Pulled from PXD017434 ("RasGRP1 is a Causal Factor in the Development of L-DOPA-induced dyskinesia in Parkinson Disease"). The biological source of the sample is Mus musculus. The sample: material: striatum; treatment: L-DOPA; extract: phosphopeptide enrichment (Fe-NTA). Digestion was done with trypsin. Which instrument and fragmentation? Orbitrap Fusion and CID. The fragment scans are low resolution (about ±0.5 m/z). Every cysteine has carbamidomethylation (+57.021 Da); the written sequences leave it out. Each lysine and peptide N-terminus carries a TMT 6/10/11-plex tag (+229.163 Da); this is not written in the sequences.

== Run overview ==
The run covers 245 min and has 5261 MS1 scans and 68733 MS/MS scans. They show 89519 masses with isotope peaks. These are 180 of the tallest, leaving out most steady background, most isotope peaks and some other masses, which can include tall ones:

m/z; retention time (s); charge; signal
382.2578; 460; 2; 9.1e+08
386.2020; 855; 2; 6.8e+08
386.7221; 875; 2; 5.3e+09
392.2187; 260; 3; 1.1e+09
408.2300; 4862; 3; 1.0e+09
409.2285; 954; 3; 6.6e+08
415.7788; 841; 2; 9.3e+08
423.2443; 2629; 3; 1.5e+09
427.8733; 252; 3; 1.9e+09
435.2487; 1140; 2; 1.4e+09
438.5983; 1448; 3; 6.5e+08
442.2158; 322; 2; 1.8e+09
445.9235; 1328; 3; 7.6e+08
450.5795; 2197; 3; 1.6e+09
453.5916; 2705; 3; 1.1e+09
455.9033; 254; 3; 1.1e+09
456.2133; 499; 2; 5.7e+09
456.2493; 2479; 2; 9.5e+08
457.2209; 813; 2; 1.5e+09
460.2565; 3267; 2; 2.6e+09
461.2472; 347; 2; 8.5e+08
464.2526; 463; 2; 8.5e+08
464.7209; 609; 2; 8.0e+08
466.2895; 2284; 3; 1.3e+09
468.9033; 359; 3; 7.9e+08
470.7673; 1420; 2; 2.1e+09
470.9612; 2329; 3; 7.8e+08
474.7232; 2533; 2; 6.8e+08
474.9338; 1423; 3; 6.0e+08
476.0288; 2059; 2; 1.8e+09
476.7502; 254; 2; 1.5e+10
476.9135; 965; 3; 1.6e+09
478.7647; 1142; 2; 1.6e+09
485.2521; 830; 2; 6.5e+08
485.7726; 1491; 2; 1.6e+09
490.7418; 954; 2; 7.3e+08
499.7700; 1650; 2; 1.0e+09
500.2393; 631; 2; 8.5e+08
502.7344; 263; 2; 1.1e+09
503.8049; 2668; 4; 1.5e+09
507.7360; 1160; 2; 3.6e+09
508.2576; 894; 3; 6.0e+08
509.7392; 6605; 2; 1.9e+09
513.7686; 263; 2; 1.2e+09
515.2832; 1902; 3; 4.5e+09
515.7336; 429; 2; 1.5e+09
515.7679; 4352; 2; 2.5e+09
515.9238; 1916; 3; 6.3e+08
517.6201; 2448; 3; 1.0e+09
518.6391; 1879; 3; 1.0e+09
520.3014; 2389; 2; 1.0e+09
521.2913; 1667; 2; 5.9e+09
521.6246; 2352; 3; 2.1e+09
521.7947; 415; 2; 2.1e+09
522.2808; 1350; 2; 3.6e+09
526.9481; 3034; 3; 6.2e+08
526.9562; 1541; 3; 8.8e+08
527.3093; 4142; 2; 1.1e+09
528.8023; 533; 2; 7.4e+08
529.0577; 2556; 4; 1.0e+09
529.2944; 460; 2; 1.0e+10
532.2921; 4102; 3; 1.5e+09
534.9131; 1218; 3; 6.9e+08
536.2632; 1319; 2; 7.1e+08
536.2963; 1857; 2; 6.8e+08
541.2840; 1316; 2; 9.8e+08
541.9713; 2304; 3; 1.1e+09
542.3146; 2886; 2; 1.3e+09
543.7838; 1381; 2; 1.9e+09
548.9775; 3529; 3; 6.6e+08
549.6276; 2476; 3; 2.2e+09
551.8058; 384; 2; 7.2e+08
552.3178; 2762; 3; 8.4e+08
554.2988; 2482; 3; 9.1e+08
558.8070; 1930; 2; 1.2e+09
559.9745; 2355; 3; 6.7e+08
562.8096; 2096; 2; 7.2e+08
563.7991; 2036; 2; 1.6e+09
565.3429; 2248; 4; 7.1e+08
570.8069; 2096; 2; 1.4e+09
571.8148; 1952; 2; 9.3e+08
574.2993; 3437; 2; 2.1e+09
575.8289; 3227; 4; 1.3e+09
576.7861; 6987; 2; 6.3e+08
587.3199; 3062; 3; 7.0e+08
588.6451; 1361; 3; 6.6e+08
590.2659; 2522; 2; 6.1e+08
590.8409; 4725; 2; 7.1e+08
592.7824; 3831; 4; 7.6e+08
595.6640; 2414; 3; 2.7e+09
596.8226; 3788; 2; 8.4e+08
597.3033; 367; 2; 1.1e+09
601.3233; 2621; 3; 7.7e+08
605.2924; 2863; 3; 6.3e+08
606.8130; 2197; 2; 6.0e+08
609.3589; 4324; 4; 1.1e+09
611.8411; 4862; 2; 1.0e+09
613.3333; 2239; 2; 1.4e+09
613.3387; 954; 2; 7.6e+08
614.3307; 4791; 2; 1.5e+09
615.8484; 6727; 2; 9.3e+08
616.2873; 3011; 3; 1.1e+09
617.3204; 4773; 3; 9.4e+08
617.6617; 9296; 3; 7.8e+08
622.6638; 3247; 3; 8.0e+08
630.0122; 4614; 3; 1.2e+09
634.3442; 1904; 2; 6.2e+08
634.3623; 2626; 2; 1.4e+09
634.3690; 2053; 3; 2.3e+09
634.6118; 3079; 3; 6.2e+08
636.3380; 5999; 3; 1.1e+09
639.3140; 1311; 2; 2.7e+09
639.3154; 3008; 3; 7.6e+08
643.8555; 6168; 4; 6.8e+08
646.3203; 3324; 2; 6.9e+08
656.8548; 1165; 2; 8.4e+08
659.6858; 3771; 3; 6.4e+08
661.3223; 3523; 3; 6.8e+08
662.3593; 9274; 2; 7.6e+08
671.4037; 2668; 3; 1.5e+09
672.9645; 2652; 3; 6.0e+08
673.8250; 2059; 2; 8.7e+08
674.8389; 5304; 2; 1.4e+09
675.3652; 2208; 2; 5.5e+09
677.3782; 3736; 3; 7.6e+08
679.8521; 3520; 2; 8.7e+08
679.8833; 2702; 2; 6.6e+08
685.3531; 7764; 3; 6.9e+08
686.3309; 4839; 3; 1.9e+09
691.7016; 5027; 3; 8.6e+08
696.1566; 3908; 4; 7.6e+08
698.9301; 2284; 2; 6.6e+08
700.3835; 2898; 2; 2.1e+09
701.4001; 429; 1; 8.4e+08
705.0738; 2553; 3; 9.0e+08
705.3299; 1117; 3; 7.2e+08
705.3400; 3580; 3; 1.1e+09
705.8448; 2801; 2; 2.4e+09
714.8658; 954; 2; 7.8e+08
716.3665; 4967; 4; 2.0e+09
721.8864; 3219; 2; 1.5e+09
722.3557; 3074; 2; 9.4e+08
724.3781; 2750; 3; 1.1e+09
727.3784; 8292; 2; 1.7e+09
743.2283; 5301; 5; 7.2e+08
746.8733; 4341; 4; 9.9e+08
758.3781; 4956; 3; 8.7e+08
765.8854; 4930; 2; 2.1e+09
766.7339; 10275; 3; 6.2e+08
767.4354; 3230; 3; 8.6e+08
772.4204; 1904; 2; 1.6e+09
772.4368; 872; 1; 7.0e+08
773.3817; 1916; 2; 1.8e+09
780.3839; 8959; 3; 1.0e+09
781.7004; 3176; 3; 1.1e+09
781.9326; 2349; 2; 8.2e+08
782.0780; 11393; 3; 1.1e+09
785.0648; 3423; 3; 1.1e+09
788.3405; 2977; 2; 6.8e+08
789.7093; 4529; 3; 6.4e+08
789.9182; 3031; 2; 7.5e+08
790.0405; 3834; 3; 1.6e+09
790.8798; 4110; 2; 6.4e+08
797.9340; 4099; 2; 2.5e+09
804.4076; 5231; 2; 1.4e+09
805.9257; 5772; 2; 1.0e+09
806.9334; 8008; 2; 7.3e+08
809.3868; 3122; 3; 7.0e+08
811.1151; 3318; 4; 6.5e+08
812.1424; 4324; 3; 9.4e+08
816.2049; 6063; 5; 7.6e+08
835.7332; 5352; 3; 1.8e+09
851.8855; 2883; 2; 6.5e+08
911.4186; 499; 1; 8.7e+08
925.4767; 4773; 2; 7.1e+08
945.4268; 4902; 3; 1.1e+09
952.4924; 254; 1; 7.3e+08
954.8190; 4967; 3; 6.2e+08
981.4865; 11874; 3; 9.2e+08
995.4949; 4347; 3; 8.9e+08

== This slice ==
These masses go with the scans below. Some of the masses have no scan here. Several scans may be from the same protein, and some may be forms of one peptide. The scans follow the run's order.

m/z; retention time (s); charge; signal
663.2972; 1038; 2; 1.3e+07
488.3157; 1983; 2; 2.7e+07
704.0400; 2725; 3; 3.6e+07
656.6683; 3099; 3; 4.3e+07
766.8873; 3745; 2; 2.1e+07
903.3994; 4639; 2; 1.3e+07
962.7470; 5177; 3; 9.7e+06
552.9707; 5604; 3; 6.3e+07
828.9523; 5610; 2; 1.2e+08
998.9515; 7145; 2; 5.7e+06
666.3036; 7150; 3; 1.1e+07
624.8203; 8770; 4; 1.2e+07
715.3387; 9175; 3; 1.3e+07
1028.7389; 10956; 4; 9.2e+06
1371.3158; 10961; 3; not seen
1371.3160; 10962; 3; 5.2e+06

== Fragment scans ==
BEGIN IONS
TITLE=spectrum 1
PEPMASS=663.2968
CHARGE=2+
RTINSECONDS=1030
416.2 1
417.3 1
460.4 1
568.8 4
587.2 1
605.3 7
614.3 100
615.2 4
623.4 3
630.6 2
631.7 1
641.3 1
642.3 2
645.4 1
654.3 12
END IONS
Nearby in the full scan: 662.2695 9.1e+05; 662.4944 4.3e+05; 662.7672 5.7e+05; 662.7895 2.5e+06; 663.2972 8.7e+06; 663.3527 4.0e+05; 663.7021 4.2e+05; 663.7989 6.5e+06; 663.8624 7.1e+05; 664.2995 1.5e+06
Annotation: {"614.3": "precursor-H3PO4(2+)", "654.3": "precursor-H2O(2+)"}
Peptide matches:
#1 HTCS(+79.97)NLER (35%)
#2 HT(+79.97)CSNLER (25%)
#3 something else (40%)
Positional isomers that this scan does not fully resolve.
Source protein: Clavesin-1 (Clvs1, Q9D4C9), if the peptide is right

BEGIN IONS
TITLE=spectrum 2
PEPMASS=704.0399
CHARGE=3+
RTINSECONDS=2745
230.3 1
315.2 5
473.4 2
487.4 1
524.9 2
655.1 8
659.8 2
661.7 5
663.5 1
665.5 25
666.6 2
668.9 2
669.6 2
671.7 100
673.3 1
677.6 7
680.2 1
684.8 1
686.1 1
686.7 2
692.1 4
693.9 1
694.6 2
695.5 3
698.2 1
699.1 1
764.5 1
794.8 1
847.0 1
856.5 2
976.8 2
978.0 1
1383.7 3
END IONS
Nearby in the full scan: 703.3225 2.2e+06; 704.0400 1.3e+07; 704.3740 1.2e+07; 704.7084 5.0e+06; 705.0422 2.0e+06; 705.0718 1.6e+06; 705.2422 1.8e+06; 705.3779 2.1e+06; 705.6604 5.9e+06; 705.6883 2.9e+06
Annotation: {"671.7": "precursor-H3PO4(3+)", "315.2": "y3(2+)", "1383.7": "b13-H3PO4"}
Peptide matches:
#1 VASPSQGQVGSSS(+79.97)PKR (70%)
#2 VASPSQGQVGS(+79.97)SSPKR (10%)
#3 VASPSQGQVGSS(+79.97)SPKR (10%)
#4 something else (10%)
Positional isomers that this scan does not fully resolve.
Source protein: Plakophilin-4 (Pkp4, Q68FH0)

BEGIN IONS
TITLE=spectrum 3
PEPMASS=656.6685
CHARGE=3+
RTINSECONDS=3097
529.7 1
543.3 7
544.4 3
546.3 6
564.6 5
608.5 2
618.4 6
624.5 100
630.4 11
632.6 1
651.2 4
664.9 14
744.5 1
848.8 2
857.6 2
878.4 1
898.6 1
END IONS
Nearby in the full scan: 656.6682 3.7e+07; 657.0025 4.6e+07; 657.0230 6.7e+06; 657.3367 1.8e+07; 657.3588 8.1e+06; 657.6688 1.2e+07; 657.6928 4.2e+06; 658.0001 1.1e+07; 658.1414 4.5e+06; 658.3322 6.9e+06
Annotation: {"543.3": "y5", "546.3": "b8(2+)", "544.4": "y5 isotope", "878.4": "y8"}
Peptide matches:
#1 AASPYSQRPAS(+79.97)PTAVR (45%)
#2 AAS(+79.97)PYSQRPASPTAVR (10%)
#3 something else (45%)
Positional isomers that this scan does not fully resolve.
Source protein: Plakophilin-4 (Pkp4, Q68FH0), if the peptide is right

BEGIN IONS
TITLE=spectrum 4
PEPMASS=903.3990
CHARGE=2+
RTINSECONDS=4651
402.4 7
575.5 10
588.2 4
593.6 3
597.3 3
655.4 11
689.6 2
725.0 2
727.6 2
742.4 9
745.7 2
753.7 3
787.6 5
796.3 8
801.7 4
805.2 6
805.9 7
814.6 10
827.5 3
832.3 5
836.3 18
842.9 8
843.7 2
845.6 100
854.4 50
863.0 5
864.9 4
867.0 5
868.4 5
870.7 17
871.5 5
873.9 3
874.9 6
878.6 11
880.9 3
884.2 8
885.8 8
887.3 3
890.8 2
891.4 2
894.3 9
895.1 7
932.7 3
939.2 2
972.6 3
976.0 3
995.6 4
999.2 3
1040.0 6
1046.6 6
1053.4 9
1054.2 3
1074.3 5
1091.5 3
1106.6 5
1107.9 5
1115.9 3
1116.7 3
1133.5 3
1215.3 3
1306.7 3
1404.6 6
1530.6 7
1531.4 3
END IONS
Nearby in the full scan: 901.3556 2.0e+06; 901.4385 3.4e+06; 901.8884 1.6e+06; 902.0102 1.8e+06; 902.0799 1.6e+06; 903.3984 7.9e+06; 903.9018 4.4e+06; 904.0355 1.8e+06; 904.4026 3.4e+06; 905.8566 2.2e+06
Annotation: {"854.4": "precursor-H3PO4(2+)", "655.4": "b5-H3PO4", "575.5": "y5", "742.4": "y6", "1053.4": "y9", "894.3": "precursor-H2O(2+)", "1530.6": "b12", "402.4": "b2", "1404.6": "y12", "1046.6": "b8-H2O", "832.3": "b6-H2O", "1306.7": "y12-H3PO4", "1133.5": "b9-H3PO4", "1531.4": "b12 isotope"}
Peptide matches:
#1 TAPSS(+79.97)PLTS(+79.97)PSDTR (65%)
#2 TAPS(+79.97)SPLTS(+79.97)PSDTR (20%)
#3 TAPSS(+79.97)PLT(+79.97)SPSDTR (10%)
Positional isomers that this scan does not fully resolve.
Source protein: Testis-expressed protein 2 (Tex2, Q6ZPJ0)

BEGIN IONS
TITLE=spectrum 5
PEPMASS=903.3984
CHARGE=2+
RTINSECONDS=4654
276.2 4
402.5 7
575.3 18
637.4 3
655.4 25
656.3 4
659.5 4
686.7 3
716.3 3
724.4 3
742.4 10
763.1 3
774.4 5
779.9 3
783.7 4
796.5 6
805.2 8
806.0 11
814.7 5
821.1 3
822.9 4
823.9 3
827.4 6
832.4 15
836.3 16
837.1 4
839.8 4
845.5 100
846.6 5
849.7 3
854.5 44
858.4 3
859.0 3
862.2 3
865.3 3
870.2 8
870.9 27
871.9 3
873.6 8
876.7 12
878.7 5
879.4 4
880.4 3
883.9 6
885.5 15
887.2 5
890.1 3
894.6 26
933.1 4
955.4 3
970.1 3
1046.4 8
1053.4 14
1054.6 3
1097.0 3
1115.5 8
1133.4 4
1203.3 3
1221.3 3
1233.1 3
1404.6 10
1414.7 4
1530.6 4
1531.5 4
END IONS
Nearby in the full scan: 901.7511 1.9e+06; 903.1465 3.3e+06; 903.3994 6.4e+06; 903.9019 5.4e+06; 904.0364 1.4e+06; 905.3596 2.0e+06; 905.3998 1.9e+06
Annotation: {"854.5": "precursor-H3PO4(2+)", "894.6": "precursor-H2O(2+)", "655.4": "b5-H3PO4", "575.3": "y5", "832.4": "b6-H2O", "1053.4": "y9", "742.4": "y6", "1404.6": "y12", "1046.4": "b8-H2O", "402.5": "b2", "1530.6": "b12", "276.2": "y2", "1531.5": "b12 isotope", "656.3": "b5-H3PO4 isotope", "955.4": "y9-H3PO4", "858.4": "y8-H3PO4", "724.4": "y6-H2O"}
Peptide matches:
#1 TAPSS(+79.97)PLTS(+79.97)PSDTR (85%)
#2 TAPS(+79.97)SPLTS(+79.97)PSDTR (10%)
Positional isomers that this scan does not fully resolve.
Source protein: Testis-expressed protein 2 (Tex2, Q6ZPJ0)

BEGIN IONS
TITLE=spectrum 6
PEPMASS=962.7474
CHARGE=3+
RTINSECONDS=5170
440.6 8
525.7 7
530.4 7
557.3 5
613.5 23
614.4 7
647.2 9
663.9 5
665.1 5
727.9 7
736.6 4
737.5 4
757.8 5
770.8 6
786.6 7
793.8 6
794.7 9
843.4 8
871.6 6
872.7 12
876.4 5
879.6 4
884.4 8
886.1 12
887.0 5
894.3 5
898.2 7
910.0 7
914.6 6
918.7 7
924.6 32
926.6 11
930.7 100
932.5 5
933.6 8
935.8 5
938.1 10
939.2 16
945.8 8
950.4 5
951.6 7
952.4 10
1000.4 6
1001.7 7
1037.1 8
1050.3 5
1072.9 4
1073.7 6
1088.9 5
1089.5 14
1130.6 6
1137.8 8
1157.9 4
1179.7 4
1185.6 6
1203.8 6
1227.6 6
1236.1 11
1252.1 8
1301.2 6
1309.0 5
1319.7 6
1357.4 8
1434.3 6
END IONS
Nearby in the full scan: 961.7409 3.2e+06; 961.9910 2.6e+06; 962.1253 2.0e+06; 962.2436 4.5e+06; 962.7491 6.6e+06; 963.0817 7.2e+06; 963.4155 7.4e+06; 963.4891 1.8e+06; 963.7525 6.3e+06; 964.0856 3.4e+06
Annotation: {"613.5": "y5", "440.6": "b5(2+)", "530.4": "b2", "1000.4": "y8", "793.8": "b11-H3PO4(2+)", "1227.6": "b8-H3PO4", "871.6": "y7", "1072.9": "b15(2+)", "736.6": "b10-H3PO4(2+)"}
Peptide matches:
#1 YHHVNS(+79.97)YDEDDTTEEEPVEIR (90%)
Source protein: Microtubule-associated serine/threonine-protein kinase 1 (Mast1, Q9R1L5)

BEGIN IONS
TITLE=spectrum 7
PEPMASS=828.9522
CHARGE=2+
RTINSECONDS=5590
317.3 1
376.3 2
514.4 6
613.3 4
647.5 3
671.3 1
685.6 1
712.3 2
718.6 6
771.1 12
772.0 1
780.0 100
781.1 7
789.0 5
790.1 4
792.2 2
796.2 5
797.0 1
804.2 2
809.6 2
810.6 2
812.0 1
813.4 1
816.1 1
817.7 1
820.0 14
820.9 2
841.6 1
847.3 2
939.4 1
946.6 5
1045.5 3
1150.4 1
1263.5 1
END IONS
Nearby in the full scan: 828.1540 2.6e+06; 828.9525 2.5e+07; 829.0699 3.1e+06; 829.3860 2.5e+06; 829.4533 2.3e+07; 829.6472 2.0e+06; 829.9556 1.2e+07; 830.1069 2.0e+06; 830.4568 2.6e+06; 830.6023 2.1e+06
Annotation: {"780.0": "precursor-H3PO4(2+)", "820.0": "precursor-H2O(2+)", "718.6": "y5", "514.4": "b3-H3PO4", "946.6": "y7", "613.3": "b4-H3PO4", "1045.5": "y8", "647.5": "y4", "810.6": "b5", "712.3": "b5-H3PO4", "841.6": "b6-H3PO4"}
Peptide matches:
#1 SQS(+79.97)VVEAGTLK (85%)
#2 S(+79.97)QSVVEAGTLK (10%)
Positional isomers that this scan does not fully resolve.
Source protein: Clavesin-1 (Clvs1, Q9D4C9)

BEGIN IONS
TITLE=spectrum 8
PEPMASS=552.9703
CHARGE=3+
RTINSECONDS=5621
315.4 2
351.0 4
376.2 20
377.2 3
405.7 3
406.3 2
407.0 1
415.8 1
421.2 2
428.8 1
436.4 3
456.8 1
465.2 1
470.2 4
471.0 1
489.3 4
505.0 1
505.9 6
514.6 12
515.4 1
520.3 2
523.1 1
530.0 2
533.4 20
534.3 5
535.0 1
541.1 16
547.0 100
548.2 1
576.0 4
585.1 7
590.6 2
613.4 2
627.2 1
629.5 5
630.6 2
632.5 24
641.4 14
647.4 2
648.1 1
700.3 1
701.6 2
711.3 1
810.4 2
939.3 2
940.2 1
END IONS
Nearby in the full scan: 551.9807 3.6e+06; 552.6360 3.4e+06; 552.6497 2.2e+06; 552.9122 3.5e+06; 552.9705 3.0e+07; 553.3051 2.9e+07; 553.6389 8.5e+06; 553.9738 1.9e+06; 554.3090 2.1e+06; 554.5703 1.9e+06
Annotation: {"547.0": "precursor-H2O(3+)", "632.5": "b10-H2O(2+)", "376.2": "y1", "641.4": "b10(2+)", "514.6": "y8-H2O(2+)", "585.1": "b9(2+)", "505.9": "b7(2+)", "629.5": "y4-H2O", "576.0": "b9-H2O(2+)", "489.3": "y2", "470.2": "b6(2+)", "405.7": "b5(2+)", "377.2": "y1 isotope", "810.4": "b5", "630.6": "y4-H2O isotope"}
Peptide matches:
#1 SQS(+79.97)VVEAGTLK (55%)
#2 S(+79.97)QSVVEAGTLK (45%)
Positional isomers that this scan does not fully resolve.
Source protein: Clavesin-1 (Clvs1, Q9D4C9)

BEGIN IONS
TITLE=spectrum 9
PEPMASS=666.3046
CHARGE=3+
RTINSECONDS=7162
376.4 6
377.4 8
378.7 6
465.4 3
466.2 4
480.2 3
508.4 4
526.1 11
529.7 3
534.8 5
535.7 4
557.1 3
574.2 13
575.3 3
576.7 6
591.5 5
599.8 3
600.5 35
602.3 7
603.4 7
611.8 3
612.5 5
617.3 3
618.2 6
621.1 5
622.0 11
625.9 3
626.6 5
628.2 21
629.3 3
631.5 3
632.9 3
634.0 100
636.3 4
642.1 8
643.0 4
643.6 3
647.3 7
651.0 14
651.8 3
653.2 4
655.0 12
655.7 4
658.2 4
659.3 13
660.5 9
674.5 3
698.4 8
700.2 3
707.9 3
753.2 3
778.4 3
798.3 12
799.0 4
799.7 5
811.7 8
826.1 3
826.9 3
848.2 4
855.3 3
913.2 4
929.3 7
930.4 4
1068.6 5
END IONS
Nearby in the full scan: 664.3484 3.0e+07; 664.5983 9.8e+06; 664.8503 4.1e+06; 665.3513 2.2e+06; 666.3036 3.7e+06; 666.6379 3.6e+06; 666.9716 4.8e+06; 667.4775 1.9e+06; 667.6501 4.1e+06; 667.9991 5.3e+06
Annotation: {"634.0": "precursor-H3PO4(3+)", "600.5": "b9(2+)", "574.2": "y5", "659.3": "b4", "798.3": "y7", "526.1": "b8-H2O(2+)", "929.3": "y8", "602.3": "b3", "1068.6": "b8", "930.4": "y8 isotope", "575.3": "y5 isotope"}
Peptide matches:
#1 FPQGPPSQMGS(+79.97)PMGNR (99%)
Source protein: Paraspeckle component 1 (Pspc1, Q8R326)

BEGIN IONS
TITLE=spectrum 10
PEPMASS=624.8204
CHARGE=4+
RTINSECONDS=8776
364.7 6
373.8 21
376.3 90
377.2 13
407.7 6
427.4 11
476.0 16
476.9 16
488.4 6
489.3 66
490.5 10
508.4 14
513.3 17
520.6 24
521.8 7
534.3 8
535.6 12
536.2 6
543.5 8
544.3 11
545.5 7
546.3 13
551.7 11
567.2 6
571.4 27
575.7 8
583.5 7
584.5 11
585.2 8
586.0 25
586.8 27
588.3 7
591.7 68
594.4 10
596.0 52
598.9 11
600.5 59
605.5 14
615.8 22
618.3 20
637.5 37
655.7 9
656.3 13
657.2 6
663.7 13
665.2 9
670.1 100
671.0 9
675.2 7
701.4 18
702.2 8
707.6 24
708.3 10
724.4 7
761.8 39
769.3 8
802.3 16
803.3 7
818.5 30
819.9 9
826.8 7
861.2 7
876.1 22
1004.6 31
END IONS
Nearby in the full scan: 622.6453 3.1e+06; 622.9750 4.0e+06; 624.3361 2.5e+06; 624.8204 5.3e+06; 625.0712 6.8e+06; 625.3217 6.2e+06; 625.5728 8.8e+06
Annotation: {"376.3": "y1", "489.3": "y2", "600.5": "precursor-H3PO4(4+)", "761.8": "b9(2+)", "1004.6": "b13(2+)", "818.5": "b10(2+)", "876.1": "b11(2+)", "373.8": "y4(2+)", "618.3": "y3", "605.5": "y11(3+)", "377.2": "y1 isotope", "490.5": "y2 isotope", "665.2": "b4-H2O", "534.3": "b8-H3PO4(2+)", "585.2": "b4-H3PO4", "583.5": "b8(2+)", "826.8": "b11-H3PO4(2+)"}
Peptide matches:
#1 SAS(+79.97)QSS(+79.97)LDKLDQELK (20%)
#2 S(+79.97)ASQSS(+79.97)LDKLDQELK (20%)
#3 S(+79.97)ASQS(+79.97)SLDKLDQELK (20%)
#4 SASQS(+79.97)S(+79.97)LDKLDQELK (15%)
#5 something else (25%)
Positional isomers that this scan does not fully resolve.
Source protein: C-Jun-amino-terminal kinase-interacting protein 4 (Spag9, Q58A65), if the peptide is right

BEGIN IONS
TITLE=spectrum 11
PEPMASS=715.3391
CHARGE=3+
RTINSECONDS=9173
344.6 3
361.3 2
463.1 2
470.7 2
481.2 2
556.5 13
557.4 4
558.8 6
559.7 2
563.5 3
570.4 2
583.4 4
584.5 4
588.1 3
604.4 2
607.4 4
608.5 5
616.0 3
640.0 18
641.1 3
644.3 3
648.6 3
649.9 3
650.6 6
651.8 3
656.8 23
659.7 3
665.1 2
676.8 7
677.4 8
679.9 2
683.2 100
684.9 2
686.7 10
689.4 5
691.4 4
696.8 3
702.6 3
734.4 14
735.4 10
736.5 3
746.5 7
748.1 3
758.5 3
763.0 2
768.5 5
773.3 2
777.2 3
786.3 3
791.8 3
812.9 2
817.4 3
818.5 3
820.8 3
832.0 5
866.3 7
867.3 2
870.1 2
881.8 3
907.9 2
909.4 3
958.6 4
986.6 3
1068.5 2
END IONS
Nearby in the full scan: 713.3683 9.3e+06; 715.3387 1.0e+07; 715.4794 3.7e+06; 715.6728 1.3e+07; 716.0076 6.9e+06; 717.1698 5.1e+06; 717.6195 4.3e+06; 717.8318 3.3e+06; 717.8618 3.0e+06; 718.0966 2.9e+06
Annotation: {"656.8": "b10-H3PO4(2+)", "640.0": "y10(2+)", "734.4": "y6", "556.5": "b4-H3PO4", "866.3": "b6", "768.5": "b6-H3PO4", "557.4": "b4-H3PO4 isotope", "817.4": "y7-H3PO4", "867.3": "b6 isotope", "361.3": "y3"}
Peptide matches:
#1 SAVS(+79.97)PDLHIT(+79.97)PIYEGR (90%)
#2 S(+79.97)AVSPDLHIT(+79.97)PIYEGR (10%)
Positional isomers that this scan does not fully resolve.
Source protein: Plakophilin-4 (Pkp4, Q68FH0)

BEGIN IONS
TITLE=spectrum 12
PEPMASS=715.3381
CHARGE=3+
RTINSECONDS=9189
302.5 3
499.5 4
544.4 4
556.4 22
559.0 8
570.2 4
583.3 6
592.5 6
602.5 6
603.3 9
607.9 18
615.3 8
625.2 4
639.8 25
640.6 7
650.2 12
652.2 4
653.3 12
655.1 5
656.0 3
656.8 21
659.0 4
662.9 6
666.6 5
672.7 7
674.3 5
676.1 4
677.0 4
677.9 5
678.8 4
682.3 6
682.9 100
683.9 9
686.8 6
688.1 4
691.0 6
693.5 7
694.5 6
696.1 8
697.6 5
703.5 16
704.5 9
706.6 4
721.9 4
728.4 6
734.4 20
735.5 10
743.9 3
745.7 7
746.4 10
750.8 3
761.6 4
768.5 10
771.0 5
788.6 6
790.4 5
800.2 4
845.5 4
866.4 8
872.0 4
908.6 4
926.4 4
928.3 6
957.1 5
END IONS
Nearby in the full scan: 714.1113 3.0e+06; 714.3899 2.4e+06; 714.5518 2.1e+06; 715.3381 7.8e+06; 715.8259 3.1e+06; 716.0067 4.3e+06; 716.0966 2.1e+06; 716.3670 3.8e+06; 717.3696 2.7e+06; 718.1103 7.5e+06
Same precursor as scan 11 and at about the same time. The peaks in common include that scan's b6, y6 and y10(2+).
Annotation: {"682.9": "precursor-H3PO4(3+)", "639.8": "y10(2+)", "556.4": "b4-H3PO4", "656.8": "b10-H3PO4(2+)", "734.4": "y6", "653.3": "b5-H3PO4", "735.5": "y6 isotope", "768.5": "b6-H3PO4", "866.4": "b6"}
Peptide matches:
#1 SAVS(+79.97)PDLHIT(+79.97)PIYEGR (85%)
#2 S(+79.97)AVSPDLHIT(+79.97)PIYEGR (10%)
Positional isomers that this scan does not fully resolve.
Source protein: Plakophilin-4 (Pkp4, Q68FH0)

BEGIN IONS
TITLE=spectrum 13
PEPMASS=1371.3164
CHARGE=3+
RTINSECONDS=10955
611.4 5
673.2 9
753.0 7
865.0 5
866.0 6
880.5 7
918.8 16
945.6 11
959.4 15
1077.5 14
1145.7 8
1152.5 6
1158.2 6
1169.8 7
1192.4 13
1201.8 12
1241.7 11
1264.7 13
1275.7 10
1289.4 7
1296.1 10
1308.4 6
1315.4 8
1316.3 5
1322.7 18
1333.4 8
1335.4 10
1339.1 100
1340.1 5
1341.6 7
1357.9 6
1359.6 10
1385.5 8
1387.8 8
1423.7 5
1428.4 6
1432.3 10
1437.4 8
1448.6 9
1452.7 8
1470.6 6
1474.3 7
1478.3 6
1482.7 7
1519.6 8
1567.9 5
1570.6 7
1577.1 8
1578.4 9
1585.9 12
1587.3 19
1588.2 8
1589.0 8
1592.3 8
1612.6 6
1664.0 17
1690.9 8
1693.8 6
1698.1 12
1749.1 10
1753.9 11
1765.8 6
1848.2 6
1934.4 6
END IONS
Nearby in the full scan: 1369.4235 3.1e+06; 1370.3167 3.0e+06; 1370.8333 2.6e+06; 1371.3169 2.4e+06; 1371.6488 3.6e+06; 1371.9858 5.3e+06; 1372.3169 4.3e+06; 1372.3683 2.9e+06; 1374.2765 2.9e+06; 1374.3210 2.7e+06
Annotation: {"1339.1": "precursor-H3PO4(3+)", "959.4": "b6", "1077.5": "y9", "1585.9": "b12", "1753.9": "b14", "945.6": "y17(2+)", "1749.1": "y33(2+)", "1275.7": "y11", "1519.6": "y29-H2O(2+)", "1577.1": "y30(2+)", "1315.4": "y26-H3PO4(2+)", "1592.3": "y31-H3PO4(2+)", "1152.5": "b8-NH3"}
Peptide matches:
#1 QEESQQPLTDLSPAGVTVLGAFGDS(+79.97)PTPTPDHEEPR (65%)
#2 QEESQQPLTDLSPAGVTVLGAFGDSPT(+79.97)PTPDHEEPR (15%)
#3 something else (20%)
Positional isomers that this scan does not fully resolve.
Source protein: PILR alpha-associated neural protein (Pianp, Q6P1B3), if the peptide is right

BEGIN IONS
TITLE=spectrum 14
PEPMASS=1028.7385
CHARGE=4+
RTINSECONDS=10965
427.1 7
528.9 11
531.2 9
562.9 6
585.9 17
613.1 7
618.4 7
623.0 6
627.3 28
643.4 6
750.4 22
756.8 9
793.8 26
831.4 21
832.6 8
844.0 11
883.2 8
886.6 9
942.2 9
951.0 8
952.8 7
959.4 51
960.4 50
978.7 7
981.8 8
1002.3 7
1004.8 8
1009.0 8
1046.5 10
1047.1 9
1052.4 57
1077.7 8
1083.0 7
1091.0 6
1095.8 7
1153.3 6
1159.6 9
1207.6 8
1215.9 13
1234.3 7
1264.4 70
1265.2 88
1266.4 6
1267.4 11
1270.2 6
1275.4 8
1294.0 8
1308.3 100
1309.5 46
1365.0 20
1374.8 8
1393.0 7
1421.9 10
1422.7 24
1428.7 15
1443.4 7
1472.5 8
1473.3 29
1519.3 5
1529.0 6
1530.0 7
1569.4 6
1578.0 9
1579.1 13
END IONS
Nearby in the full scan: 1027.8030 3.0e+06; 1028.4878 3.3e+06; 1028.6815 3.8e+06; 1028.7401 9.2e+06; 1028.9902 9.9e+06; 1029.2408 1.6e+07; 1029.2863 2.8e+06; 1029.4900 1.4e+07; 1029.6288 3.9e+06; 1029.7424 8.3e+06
Annotation: {"1264.4": "y24(2+)", "959.4": "b6", "831.4": "b5", "1215.9": "y23(2+)", "528.9": "b7(2+)", "1421.9": "y27(2+)", "1275.4": "y11", "1077.7": "y9", "952.8": "y18-H3PO4(2+)", "1529.0": "y29(2+)"}
Peptide matches:
#1 QEESQQPLTDLSPAGVTVLGAFGDS(+79.97)PTPTPDHEEPR (50%)
#2 QEESQQPLTDLSPAGVTVLGAFGDSPT(+79.97)PTPDHEEPR (20%)
#3 QEESQQPLTDLSPAGVTVLGAFGDSPTPT(+79.97)PDHEEPR (15%)
#4 something else (15%)
Positional isomers that this scan does not fully resolve.
Source protein: PILR alpha-associated neural protein (Pianp, Q6P1B3)

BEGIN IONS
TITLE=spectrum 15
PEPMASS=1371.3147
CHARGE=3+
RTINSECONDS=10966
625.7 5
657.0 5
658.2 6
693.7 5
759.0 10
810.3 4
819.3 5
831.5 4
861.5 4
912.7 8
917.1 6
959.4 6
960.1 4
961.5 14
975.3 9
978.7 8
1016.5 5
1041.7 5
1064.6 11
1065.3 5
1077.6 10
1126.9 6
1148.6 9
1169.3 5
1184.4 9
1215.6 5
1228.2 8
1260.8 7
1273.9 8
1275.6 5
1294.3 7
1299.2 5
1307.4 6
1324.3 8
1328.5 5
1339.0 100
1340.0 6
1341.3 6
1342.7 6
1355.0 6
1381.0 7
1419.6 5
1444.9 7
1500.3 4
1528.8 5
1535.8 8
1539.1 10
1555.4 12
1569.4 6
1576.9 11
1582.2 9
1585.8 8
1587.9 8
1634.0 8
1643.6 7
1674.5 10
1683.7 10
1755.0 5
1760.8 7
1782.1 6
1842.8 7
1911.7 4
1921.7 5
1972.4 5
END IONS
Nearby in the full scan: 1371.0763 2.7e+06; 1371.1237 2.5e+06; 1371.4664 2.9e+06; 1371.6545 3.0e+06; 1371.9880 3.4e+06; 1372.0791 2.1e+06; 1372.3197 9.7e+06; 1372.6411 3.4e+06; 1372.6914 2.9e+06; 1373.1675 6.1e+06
Annotation: {"1339.0": "precursor-H3PO4(3+)", "759.0": "y14-H3PO4(2+)", "1077.6": "y9", "1674.5": "b31-H3PO4(2+)", "1585.8": "b12", "959.4": "b6", "917.1": "y16(2+)", "1275.6": "y11", "831.5": "b5", "861.5": "y7-H2O"}
Peptide matches:
#1 QEESQQPLTDLSPAGVTVLGAFGDS(+79.97)PTPTPDHEEPR (60%)
#2 QEESQQPLTDLSPAGVTVLGAFGDSPT(+79.97)PTPDHEEPR (10%)
#3 QEESQQPLTDLS(+79.97)PAGVTVLGAFGDSPTPTPDHEEPR (10%)
#4 QEESQQPLTDLSPAGVT(+79.97)VLGAFGDSPTPTPDHEEPR (5%)
#5 something else (15%)
Positional isomers that this scan does not fully resolve.
Source protein: PILR alpha-associated neural protein (Pianp, Q6P1B3)

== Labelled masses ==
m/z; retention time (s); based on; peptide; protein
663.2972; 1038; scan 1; HTCS(+79.97)NLER (only a guess); Clvs1, if the peptide is right
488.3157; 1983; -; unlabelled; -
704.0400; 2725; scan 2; VASPSQGQVGSSS(+79.97)PKR (site uncertain); Pkp4
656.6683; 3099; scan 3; AASPYSQRPAS(+79.97)PTAVR (only a guess); Pkp4, if the peptide is right
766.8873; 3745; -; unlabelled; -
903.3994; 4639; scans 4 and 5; TAPSS(+79.97)PLTS(+79.97)PSDTR (site uncertain); Tex2
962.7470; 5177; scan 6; YHHVNS(+79.97)YDEDDTTEEEPVEIR; Mast1
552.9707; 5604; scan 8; SQS(+79.97)VVEAGTLK (site uncertain); Clvs1
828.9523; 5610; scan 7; SQS(+79.97)VVEAGTLK (site uncertain); Clvs1
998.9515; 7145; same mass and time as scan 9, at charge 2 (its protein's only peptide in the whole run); FPQGPPSQMGS(+79.97)PMGNR; Pspc1 (rests on one peptide)
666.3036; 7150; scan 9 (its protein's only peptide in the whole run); FPQGPPSQMGS(+79.97)PMGNR; Pspc1 (rests on one peptide)
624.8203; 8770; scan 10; SAS(+79.97)QSS(+79.97)LDKLDQELK (only a guess); Spag9, if the peptide is right
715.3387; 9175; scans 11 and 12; SAVS(+79.97)PDLHIT(+79.97)PIYEGR (site uncertain); Pkp4
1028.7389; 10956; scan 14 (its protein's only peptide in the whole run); QEESQQPLTDLSPAGVTVLGAFGDS(+79.97)PTPTPDHEEPR (site uncertain); Pianp (rests on one peptide)
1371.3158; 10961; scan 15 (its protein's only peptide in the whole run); QEESQQPLTDLSPAGVTVLGAFGDS(+79.97)PTPTPDHEEPR (site uncertain); Pianp (rests on one peptide)
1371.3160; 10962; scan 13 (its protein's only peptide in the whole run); QEESQQPLTDLSPAGVTVLGAFGDS(+79.97)PTPTPDHEEPR (uncertain); Pianp, if the peptide is right (rests on one peptide)

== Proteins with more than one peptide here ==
- Scans 2, 11 and 12: 2 peptides of Plakophilin-4 (Pkp4, Q68FH0). These scans cover residues 324-339 and 402-417 of its 1190 residues. Scan 3 may belong here too.